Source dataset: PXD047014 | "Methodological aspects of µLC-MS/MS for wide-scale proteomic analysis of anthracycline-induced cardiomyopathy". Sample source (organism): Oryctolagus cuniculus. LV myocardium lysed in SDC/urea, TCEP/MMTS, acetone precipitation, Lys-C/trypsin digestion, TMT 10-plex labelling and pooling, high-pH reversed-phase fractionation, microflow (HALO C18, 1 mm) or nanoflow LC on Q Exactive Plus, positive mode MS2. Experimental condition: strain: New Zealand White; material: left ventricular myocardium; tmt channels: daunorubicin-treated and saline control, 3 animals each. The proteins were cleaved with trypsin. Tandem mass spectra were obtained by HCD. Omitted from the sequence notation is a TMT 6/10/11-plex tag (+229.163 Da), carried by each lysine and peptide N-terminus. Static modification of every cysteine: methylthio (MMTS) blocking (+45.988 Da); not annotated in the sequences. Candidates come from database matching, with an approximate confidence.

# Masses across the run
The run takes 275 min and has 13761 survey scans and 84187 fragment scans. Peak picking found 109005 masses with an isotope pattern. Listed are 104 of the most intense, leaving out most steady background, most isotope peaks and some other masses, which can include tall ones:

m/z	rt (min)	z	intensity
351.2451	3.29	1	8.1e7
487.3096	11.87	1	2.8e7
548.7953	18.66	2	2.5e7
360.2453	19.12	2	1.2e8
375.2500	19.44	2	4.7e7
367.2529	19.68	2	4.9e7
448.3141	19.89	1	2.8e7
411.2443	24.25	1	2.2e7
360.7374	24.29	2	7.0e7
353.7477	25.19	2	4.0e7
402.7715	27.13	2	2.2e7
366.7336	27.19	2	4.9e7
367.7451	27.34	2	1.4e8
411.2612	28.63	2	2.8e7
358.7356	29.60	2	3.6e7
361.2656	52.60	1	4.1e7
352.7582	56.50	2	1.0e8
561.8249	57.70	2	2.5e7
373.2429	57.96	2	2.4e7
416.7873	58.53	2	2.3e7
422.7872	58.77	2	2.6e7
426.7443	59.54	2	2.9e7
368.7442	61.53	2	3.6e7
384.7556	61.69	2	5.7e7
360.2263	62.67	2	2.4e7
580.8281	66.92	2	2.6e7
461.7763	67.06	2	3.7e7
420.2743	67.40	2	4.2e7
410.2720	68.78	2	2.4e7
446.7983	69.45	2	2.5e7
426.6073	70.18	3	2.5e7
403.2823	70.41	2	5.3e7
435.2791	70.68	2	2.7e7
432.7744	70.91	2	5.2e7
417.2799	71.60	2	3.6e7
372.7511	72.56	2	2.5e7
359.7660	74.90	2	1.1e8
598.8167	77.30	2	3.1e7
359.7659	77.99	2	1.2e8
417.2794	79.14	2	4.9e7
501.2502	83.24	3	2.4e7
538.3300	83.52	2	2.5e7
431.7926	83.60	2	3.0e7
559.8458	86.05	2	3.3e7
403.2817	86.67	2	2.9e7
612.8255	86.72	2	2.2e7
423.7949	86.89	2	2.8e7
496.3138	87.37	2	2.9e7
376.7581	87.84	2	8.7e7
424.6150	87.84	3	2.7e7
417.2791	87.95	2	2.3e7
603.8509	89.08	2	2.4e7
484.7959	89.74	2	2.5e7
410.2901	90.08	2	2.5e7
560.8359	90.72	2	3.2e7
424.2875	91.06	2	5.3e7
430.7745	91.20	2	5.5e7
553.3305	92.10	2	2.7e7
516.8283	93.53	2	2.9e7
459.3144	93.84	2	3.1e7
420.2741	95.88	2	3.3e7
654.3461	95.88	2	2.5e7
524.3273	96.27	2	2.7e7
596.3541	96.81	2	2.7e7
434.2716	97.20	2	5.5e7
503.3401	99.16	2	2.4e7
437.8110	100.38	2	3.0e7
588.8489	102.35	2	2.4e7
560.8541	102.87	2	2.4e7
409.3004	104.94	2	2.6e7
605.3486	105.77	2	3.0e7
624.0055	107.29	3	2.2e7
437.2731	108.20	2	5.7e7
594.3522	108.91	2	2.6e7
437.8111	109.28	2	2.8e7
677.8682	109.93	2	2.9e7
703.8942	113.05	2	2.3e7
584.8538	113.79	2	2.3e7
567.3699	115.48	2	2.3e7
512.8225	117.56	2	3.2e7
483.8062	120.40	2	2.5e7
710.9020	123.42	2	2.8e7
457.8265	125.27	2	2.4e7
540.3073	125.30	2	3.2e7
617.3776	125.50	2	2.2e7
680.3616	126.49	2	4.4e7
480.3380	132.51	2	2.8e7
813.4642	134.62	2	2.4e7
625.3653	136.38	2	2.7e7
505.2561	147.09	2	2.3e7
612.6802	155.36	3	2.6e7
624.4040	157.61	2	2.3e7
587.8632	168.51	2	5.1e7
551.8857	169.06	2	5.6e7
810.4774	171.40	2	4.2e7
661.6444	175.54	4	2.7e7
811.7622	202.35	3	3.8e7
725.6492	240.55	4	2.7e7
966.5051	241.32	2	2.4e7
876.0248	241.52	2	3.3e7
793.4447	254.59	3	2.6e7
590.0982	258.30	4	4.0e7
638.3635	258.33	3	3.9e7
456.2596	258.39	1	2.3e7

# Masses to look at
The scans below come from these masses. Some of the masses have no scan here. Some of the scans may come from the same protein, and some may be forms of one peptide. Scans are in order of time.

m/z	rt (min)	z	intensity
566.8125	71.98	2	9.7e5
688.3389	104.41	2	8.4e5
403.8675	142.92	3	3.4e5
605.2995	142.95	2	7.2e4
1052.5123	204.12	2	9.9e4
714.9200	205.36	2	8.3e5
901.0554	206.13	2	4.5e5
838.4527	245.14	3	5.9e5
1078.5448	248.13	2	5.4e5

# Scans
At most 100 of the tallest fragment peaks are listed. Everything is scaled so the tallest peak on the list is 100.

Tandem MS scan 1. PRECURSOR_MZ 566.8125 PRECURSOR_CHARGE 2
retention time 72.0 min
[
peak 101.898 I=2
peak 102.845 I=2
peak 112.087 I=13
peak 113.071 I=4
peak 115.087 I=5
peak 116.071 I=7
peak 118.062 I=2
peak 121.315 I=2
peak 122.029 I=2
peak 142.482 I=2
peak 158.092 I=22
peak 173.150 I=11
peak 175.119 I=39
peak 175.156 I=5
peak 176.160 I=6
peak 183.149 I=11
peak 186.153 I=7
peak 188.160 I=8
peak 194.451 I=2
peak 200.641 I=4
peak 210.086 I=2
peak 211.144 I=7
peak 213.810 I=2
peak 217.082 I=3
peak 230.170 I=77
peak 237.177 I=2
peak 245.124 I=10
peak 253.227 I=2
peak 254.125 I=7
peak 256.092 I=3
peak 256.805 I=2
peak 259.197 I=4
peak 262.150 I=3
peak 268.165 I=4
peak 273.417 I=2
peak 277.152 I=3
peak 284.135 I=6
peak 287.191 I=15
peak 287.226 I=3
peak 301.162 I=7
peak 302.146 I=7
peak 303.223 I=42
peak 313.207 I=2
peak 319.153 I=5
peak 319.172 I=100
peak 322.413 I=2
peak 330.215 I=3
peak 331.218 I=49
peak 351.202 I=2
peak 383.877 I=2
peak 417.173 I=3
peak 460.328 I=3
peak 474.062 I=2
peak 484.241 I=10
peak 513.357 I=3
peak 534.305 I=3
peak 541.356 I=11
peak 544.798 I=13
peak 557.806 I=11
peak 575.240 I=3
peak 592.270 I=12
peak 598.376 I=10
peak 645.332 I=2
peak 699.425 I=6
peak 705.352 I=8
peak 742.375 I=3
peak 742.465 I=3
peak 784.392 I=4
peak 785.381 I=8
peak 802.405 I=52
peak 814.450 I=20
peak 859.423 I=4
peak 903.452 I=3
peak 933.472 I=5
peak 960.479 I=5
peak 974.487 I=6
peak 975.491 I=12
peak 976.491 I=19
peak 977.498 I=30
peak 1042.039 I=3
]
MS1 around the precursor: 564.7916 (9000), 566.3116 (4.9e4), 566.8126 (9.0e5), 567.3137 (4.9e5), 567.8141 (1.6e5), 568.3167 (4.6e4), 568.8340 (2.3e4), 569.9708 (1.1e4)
Possible sequences:
- TPLGTDGSR | 99%
Ion assignments: {"319.172": "y3", "230.170": "cleaved tag", "802.405": "y8", "331.218": "b1", "303.223": "a1", "175.119": "y1", "158.092": "y1-NH3", "814.450": "b6", "112.087": "Imm-R-NH3", "592.270": "y6", "541.356": "b3", "557.806": "prec-H2O^2", "183.149": "int(PL-CO)", "484.241": "int(PLGTD)", "245.124": "y2-NH3", "598.376": "b4", "785.381": "y8-NH3", "705.352": "y7", "211.144": "int(PL)", "301.162": "y3-H2O", "302.146": "y3-NH3", "699.425": "b5", "784.392": "y8-H2O", "268.165": "int(PLG)", "417.173": "y4-NH3", "575.240": "y6-NH3", "217.082": "int(TD)", "513.357": "a3", "262.150": "y2"}

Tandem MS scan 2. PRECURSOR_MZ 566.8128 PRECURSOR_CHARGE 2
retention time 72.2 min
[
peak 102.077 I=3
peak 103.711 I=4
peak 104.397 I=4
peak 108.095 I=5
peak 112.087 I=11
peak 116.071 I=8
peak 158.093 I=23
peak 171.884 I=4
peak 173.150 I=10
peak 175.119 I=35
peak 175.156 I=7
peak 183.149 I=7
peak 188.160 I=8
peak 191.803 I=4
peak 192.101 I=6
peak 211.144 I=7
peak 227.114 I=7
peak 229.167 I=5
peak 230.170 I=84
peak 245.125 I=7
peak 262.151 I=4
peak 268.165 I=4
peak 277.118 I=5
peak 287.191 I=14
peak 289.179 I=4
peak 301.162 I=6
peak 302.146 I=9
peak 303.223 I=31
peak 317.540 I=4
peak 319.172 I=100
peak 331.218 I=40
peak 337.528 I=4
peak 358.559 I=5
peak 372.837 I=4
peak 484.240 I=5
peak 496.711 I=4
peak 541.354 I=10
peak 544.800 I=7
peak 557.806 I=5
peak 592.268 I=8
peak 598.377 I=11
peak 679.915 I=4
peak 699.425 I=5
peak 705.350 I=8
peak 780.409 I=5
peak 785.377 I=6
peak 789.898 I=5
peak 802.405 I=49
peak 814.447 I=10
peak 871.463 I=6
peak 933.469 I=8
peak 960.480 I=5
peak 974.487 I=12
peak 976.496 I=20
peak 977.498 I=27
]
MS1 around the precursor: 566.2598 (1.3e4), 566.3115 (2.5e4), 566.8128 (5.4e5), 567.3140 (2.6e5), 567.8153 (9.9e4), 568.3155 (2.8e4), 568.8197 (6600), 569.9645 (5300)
Same precursor as scan 1 and at about the same time. The peaks in common include that scan's b5, b6, y1, y2, y3, y6, y7 and y8.
Possible sequences:
- TPLGTDGSR | 99%
Ion assignments: {"319.172": "y3", "230.170": "cleaved tag", "802.405": "y8", "331.218": "b1", "175.119": "y1", "303.223": "a1", "158.093": "y1-NH3", "598.377": "b4", "112.087": "Imm-R-NH3", "814.447": "b6", "541.354": "b3", "302.146": "y3-NH3", "592.268": "y6", "705.350": "y7", "211.144": "int(PL)", "245.125": "y2-NH3", "183.149": "int(PL-CO)", "301.162": "y3-H2O", "785.377": "y8-NH3", "557.806": "prec-H2O^2", "699.425": "b5", "484.240": "int(PLGTD)", "268.165": "int(PLG)", "262.151": "y2"}

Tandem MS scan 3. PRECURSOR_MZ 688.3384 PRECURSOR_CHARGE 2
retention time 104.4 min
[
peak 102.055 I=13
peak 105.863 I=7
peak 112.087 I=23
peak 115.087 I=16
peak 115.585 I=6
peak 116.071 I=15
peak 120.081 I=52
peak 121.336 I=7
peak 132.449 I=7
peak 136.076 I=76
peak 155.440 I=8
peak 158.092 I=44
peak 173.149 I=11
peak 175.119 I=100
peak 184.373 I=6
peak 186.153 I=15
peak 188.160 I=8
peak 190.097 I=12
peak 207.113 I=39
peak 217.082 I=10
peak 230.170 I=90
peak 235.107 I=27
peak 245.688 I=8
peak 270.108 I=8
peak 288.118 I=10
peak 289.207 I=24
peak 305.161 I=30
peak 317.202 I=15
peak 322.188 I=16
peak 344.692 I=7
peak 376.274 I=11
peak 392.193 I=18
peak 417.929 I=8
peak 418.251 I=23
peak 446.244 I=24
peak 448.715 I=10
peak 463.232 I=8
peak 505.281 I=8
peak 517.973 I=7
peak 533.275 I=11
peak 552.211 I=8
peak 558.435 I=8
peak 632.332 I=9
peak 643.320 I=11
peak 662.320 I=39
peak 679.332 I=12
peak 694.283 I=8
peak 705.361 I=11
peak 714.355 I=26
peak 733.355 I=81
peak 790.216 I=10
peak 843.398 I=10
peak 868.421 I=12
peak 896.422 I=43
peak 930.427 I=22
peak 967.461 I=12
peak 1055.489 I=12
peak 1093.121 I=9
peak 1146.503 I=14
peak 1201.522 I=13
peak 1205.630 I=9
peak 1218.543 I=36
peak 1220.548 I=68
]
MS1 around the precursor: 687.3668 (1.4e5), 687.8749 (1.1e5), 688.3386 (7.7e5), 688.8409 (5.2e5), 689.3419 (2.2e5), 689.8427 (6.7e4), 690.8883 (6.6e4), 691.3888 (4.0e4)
Possible sequences:
- SESEAYASFR | 99%
Ion assignments: {"175.119": "y1", "230.170": "cleaved tag", "733.355": "b5", "136.076": "Imm-Y", "120.081": "Imm-F", "158.092": "y1-NH3", "896.422": "b6", "207.113": "int(AY-CO)", "662.320": "b4", "305.161": "y2-NH3", "235.107": "int(AY)", "714.355": "y6", "446.244": "b2", "289.207": "a1", "112.087": "Imm-R-NH3", "418.251": "a2", "930.427": "y8", "392.193": "y3-NH3", "322.188": "y2", "317.202": "b1", "102.055": "Imm-E", "967.461": "b7", "868.421": "a6", "679.332": "prec-H2O^2", "643.320": "y5", "705.361": "a5", "533.275": "b3", "288.118": "int(SEA)", "217.082": "int(ES)", "843.398": "y7", "270.108": "int(SEA-H2O)", "505.281": "a3", "463.232": "y4-NH3"}

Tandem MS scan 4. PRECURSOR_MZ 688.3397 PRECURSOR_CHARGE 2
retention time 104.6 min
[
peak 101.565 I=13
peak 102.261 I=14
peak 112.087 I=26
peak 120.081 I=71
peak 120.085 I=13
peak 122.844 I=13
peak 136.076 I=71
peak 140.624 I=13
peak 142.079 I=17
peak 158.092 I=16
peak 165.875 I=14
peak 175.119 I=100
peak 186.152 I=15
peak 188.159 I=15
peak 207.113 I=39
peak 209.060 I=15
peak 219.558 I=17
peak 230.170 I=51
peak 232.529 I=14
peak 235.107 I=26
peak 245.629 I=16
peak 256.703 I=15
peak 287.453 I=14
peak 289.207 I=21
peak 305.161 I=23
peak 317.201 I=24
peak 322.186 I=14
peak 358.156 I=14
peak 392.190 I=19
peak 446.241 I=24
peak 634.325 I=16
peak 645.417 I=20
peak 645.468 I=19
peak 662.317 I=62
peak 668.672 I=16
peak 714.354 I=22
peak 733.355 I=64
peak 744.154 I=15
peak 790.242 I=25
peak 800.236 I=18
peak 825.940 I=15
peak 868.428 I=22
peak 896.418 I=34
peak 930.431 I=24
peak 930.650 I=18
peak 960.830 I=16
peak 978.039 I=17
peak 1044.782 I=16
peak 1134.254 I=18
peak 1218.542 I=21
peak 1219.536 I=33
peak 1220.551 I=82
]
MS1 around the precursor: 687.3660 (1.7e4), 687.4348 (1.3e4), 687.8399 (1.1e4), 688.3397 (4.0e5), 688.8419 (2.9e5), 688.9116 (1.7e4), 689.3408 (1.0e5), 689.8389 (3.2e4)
Same precursor as scan 3 and at about the same time. The peaks in common include that scan's b2, b4, b5, b6, y1, y2, y6 and y8.
Possible sequences:
- SESEAYASFR | 99%
Ion assignments: {"175.119": "y1", "136.076": "Imm-Y", "120.081": "Imm-F", "733.355": "b5", "662.317": "b4", "230.170": "cleaved tag", "207.113": "int(AY-CO)", "896.418": "b6", "235.107": "int(AY)", "112.087": "Imm-R-NH3", "930.431": "y8", "317.201": "b1", "446.241": "b2", "305.161": "y2-NH3", "714.354": "y6", "868.428": "a6", "289.207": "a1", "392.190": "y3-NH3", "158.092": "y1-NH3", "634.325": "a4", "322.186": "y2"}

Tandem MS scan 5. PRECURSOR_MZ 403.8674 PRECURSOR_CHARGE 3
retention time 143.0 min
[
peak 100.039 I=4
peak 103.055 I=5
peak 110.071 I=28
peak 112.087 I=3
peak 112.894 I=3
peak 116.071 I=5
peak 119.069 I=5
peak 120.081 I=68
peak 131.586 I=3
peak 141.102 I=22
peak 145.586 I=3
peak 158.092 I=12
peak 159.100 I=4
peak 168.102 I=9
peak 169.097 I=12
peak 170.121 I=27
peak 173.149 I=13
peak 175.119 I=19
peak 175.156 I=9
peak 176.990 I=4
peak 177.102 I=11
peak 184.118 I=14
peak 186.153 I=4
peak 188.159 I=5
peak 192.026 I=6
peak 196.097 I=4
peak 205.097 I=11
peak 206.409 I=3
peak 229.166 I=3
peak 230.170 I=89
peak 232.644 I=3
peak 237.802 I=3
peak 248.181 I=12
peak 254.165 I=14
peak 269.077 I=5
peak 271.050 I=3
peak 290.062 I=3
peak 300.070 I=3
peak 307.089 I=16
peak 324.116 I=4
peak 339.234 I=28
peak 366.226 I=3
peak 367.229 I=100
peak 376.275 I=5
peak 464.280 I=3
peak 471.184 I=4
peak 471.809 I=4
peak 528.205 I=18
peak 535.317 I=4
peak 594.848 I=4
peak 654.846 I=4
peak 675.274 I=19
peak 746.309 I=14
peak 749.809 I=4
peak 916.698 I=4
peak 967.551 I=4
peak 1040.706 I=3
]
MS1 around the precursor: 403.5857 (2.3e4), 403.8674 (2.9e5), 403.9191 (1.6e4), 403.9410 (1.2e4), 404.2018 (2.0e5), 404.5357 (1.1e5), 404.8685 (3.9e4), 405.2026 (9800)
Possible sequences:
- HPAFGFCR | 99%
Ion assignments: {"367.229": "b1", "230.170": "cleaved tag", "120.081": "Imm-F", "110.071": "Imm-H", "339.234": "a1", "141.102": "int(PA-CO)", "675.274": "y5", "175.119": "y1", "528.205": "y4", "307.089": "y2-NH3", "746.309": "y6", "184.118": "b1^2", "158.092": "y1-NH3", "169.097": "int(PA)", "205.097": "int(FG)", "177.102": "int(FG-CO)", "535.317": "b3", "471.184": "y3", "324.116": "y2", "464.280": "b2", "232.644": "b2^2", "112.087": "Imm-R-NH3"}

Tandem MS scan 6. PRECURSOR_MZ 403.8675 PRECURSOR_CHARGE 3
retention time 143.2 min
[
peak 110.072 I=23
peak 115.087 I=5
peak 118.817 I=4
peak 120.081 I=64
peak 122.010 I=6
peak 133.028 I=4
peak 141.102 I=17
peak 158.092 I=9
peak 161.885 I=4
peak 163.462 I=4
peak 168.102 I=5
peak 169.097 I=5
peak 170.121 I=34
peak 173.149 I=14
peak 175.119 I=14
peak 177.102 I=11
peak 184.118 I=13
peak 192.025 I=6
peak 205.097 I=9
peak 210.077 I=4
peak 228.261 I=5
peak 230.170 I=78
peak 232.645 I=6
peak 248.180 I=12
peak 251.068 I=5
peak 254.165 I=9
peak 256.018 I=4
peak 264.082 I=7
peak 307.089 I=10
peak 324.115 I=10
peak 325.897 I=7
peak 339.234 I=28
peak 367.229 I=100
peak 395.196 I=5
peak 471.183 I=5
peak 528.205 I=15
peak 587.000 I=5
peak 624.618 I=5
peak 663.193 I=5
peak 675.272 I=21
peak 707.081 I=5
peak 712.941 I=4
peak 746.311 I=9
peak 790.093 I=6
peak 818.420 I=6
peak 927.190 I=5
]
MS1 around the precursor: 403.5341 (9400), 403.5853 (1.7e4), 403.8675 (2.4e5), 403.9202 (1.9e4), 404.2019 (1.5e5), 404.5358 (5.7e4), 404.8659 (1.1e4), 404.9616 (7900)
Same precursor as scan 5 and at about the same time. Shared peaks include scan 5's b1^2, b2^2, y1, y2, y3, y4, y5 and y6.
Possible sequences:
- HPAFGFCR | 99%
Ion assignments: {"367.229": "b1", "230.170": "cleaved tag", "120.081": "Imm-F", "339.234": "a1", "110.072": "Imm-H", "675.272": "y5", "141.102": "int(PA-CO)", "528.205": "y4", "175.119": "y1", "184.118": "b1^2", "177.102": "int(FG-CO)", "307.089": "y2-NH3", "324.115": "y2", "158.092": "y1-NH3", "205.097": "int(FG)", "746.311": "y6", "232.645": "b2^2", "169.097": "int(PA)", "471.183": "y3"}

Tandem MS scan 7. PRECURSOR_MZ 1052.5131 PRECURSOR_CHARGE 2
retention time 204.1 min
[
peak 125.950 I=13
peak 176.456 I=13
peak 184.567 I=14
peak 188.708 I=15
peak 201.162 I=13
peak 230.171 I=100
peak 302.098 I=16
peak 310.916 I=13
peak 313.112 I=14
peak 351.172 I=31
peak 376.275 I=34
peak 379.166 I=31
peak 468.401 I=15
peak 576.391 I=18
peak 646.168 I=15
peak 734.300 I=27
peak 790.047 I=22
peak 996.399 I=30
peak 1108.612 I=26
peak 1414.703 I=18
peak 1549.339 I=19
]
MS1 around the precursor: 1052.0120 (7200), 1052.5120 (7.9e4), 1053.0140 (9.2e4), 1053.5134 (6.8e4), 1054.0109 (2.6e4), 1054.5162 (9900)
Possible sequences:
- CPEEFN(deam)GEFAQLSK | 70%
Ion assignments: {"230.171": "cleaved tag", "376.275": "y1", "379.166": "b1", "351.172": "a1", "996.399": "b6", "734.300": "b4", "1108.612": "y8", "576.391": "y3", "302.098": "int(N(deam)GE)"}

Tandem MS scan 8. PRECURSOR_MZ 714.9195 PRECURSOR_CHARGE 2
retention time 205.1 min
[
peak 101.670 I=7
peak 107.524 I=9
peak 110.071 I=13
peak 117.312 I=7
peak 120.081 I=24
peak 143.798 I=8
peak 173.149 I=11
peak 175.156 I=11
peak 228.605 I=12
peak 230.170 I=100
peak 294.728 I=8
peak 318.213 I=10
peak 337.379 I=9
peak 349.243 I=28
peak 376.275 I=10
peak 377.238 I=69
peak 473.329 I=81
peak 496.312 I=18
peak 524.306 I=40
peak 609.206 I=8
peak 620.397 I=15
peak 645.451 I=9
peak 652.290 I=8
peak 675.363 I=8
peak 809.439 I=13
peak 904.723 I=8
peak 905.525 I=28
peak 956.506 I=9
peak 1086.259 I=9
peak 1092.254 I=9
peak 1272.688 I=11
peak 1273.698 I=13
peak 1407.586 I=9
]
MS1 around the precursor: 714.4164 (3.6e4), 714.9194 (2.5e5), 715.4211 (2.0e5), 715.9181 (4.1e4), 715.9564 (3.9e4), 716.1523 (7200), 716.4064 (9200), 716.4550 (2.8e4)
Possible sequences:
- FFPSTFPK | 99%
Ion assignments: {"230.170": "cleaved tag", "473.329": "y2", "377.238": "b1", "524.306": "b2", "905.525": "y6", "349.243": "a1", "120.081": "Imm-F", "496.312": "a2", "620.397": "y3", "809.439": "b5", "376.275": "y1", "956.506": "b6"}

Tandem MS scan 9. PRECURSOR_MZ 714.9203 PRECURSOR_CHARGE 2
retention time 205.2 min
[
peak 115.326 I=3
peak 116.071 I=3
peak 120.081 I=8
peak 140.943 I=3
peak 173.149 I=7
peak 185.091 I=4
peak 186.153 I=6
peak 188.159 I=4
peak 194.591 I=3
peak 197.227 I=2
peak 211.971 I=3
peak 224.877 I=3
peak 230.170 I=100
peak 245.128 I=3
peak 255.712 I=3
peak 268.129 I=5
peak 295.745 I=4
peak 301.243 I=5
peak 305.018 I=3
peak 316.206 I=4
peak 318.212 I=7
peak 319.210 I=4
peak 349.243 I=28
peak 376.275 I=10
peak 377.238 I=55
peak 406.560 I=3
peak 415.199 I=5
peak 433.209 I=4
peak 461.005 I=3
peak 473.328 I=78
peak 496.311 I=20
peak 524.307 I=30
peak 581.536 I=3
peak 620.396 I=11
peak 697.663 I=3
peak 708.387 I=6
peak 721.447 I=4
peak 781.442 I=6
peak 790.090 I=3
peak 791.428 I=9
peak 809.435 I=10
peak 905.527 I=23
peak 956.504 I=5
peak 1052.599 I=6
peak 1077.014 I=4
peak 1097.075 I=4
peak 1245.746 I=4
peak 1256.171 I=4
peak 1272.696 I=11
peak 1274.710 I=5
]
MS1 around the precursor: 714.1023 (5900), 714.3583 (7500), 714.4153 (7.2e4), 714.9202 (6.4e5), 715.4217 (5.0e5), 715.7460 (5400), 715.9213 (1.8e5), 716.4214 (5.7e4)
Same precursor as scan 8 and at about the same time. The peaks in common include scan 8's b1, b2, b5, b6, y1, y2, y3 and y6.
Possible sequences:
- FFPSTFPK | 99%
Ion assignments: {"230.170": "cleaved tag", "473.328": "y2", "377.238": "b1", "524.307": "b2", "349.243": "a1", "905.527": "y6", "496.311": "a2", "620.396": "y3", "376.275": "y1", "809.435": "b5", "791.428": "b5-H2O", "120.081": "Imm-F", "1052.599": "y7", "781.442": "a5", "708.387": "b4", "956.504": "b6", "433.209": "int(FPST)", "185.091": "int(PS)", "721.447": "y4", "245.128": "int(FP)"}

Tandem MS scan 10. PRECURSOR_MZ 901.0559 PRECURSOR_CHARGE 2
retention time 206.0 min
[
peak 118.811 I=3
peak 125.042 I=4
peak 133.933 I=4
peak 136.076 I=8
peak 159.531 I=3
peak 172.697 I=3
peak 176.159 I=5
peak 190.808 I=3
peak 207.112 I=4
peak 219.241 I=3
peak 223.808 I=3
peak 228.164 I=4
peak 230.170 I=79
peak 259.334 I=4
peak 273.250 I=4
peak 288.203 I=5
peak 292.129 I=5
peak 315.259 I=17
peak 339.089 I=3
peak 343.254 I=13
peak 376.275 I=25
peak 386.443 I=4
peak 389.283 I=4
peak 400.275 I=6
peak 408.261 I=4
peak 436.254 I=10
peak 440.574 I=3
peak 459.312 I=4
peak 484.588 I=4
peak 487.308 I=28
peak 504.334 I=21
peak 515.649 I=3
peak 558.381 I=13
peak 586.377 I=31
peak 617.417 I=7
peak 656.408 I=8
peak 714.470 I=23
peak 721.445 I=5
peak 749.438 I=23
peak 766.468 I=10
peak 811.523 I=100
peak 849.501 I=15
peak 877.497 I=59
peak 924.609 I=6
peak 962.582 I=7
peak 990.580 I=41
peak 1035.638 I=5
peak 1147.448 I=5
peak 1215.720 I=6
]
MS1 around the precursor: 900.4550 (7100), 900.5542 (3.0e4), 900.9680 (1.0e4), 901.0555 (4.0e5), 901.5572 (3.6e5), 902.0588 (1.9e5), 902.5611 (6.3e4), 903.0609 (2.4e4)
Possible sequences:
- IGSVYQLPPLQK | 99%
Ion assignments: {"811.523": "y5", "230.170": "cleaved tag", "877.497": "b6", "990.580": "b7", "586.377": "b4", "487.308": "b3", "376.275": "y1", "714.470": "y4", "749.438": "b5", "504.334": "y2", "315.259": "a1", "849.501": "a6", "558.381": "a4", "343.254": "b1", "436.254": "int(QLPP)", "136.076": "Imm-Y", "617.417": "y3", "962.582": "a7", "1215.720": "y8", "400.275": "b2", "924.609": "y6", "292.129": "int(YQ)", "1035.638": "y7-NH3", "721.445": "a5", "459.312": "a3"}

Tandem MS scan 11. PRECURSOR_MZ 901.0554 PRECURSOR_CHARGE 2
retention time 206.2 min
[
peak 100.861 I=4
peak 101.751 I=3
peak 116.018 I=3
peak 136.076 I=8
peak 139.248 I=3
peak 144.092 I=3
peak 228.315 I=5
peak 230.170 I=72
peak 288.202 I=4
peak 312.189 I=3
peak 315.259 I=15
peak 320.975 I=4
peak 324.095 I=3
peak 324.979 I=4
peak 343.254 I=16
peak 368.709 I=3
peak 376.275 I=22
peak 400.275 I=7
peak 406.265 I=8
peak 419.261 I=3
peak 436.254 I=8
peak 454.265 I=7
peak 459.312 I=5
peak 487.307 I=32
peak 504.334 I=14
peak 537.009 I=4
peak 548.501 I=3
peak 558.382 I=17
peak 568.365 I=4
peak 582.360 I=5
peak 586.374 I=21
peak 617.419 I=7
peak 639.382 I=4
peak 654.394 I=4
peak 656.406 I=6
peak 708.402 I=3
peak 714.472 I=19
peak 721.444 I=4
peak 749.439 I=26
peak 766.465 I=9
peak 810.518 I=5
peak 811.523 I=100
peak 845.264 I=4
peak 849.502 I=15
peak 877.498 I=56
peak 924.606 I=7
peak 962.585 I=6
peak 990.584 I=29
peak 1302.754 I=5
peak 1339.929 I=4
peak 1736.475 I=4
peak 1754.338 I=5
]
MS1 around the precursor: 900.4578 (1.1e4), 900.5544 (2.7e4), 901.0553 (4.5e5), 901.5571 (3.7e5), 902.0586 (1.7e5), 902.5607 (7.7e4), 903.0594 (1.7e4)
The same precursor as scan 10 and at about the same time. Recurring here: scan 10's b6, b7, y1, y2, y3, y4, y5 and y6.
Possible sequences:
- IGSVYQLPPLQK | 99%
Ion assignments: {"811.523": "y5", "230.170": "cleaved tag", "877.498": "b6", "487.307": "b3", "990.584": "b7", "749.439": "b5", "376.275": "y1", "586.374": "b4", "714.472": "y4", "558.382": "a4", "343.254": "b1", "315.259": "a1", "849.502": "a6", "504.334": "y2", "136.076": "Imm-Y", "436.254": "int(QLPP)", "924.606": "y6", "617.419": "y3", "400.275": "b2", "962.585": "a7", "459.312": "a3", "568.365": "b4-H2O", "721.444": "a5"}

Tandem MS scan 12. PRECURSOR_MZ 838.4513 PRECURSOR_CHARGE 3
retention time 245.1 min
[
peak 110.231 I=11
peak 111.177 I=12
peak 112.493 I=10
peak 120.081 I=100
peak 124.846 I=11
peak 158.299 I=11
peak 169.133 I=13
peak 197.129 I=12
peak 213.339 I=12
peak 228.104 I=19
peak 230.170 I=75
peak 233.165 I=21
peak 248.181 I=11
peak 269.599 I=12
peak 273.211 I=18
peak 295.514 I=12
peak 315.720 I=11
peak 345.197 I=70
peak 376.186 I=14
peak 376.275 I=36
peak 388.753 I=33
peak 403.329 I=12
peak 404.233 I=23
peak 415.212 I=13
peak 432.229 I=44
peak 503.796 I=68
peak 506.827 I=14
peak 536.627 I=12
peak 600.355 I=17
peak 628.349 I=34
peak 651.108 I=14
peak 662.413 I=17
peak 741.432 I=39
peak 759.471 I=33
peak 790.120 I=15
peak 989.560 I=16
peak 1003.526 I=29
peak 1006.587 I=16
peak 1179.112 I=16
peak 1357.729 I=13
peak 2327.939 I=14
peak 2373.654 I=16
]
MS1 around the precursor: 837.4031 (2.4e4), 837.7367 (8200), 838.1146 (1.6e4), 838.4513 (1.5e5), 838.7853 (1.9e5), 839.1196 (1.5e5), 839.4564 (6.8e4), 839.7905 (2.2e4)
Possible sequences:
- DSPVLFDFIEDTEPFRK | 99%
Ion assignments: {"120.081": "Imm-F", "230.170": "cleaved tag", "345.197": "b1", "503.796": "y6^2", "432.229": "b2", "741.432": "b5", "376.275": "y1", "628.349": "b4", "759.471": "y4-NH3", "388.753": "y4^2", "1003.526": "b7", "404.233": "a2", "662.413": "y3-NH3", "600.355": "a4", "1006.587": "y6", "989.560": "y6-NH3", "376.186": "int(LFD)", "169.133": "int(PV-CO)", "197.129": "int(PV)"}

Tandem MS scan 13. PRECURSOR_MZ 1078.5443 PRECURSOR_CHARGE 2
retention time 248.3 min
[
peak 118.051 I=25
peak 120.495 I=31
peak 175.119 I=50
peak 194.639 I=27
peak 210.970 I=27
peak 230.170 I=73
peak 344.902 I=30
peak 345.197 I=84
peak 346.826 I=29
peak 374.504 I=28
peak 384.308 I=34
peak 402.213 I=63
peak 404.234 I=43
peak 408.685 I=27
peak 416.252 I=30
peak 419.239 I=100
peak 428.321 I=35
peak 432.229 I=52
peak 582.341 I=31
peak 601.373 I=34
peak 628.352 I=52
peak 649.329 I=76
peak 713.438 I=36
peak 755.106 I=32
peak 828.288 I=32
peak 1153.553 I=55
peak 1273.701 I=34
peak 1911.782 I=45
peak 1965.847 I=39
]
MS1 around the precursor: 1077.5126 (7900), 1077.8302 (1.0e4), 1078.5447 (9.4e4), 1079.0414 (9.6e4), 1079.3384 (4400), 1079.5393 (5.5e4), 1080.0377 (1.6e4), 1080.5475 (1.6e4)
Compared with scan 12, the neutral mass is about 357.26 Da lighter. Shared peaks include scan 12's b1, b2 and b4. Shifted by that mass: that scan's y6 to 649.329 (y5 here).
Possible sequences:
- DSPVLFDFIEDTEPFR | 90%
Ion assignments: {"419.239": "y3", "345.197": "b1", "649.329": "y5", "230.170": "cleaved tag", "402.213": "y3-NH3", "1153.553": "y9", "432.229": "b2", "628.352": "b4", "175.119": "y1", "404.234": "a2"}

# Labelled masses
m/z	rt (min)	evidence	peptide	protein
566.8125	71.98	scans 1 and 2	TPLGTDGSR	HRG
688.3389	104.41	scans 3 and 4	SESEAYASFR	HRG
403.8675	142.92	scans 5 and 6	HPAFGFCR	HRG
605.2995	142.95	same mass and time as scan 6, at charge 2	HPAFGFCR	HRG
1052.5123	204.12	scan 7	CPEEFN(deam)GEFAQLSK (uncertain)	HRG, if the peptide is right
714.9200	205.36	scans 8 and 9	FFPSTFPK	HRG
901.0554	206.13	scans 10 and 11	IGSVYQLPPLQK	HRG
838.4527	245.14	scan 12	DSPVLFDFIEDTEPFRK	HRG
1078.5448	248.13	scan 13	DSPVLFDFIEDTEPFR	HRG

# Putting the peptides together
- Scans 1, 2, 3, 4, 5, 6, 8, 9, 10, 11, 12 and 13: 7 peptides of Histidine-rich glycoprotein (HRG, Q28640). These scans cover residues 130-146, 157-166, 201-208, 251-259, 456-467 and 519-526 of its 526 residues. Scan 7 may belong here too.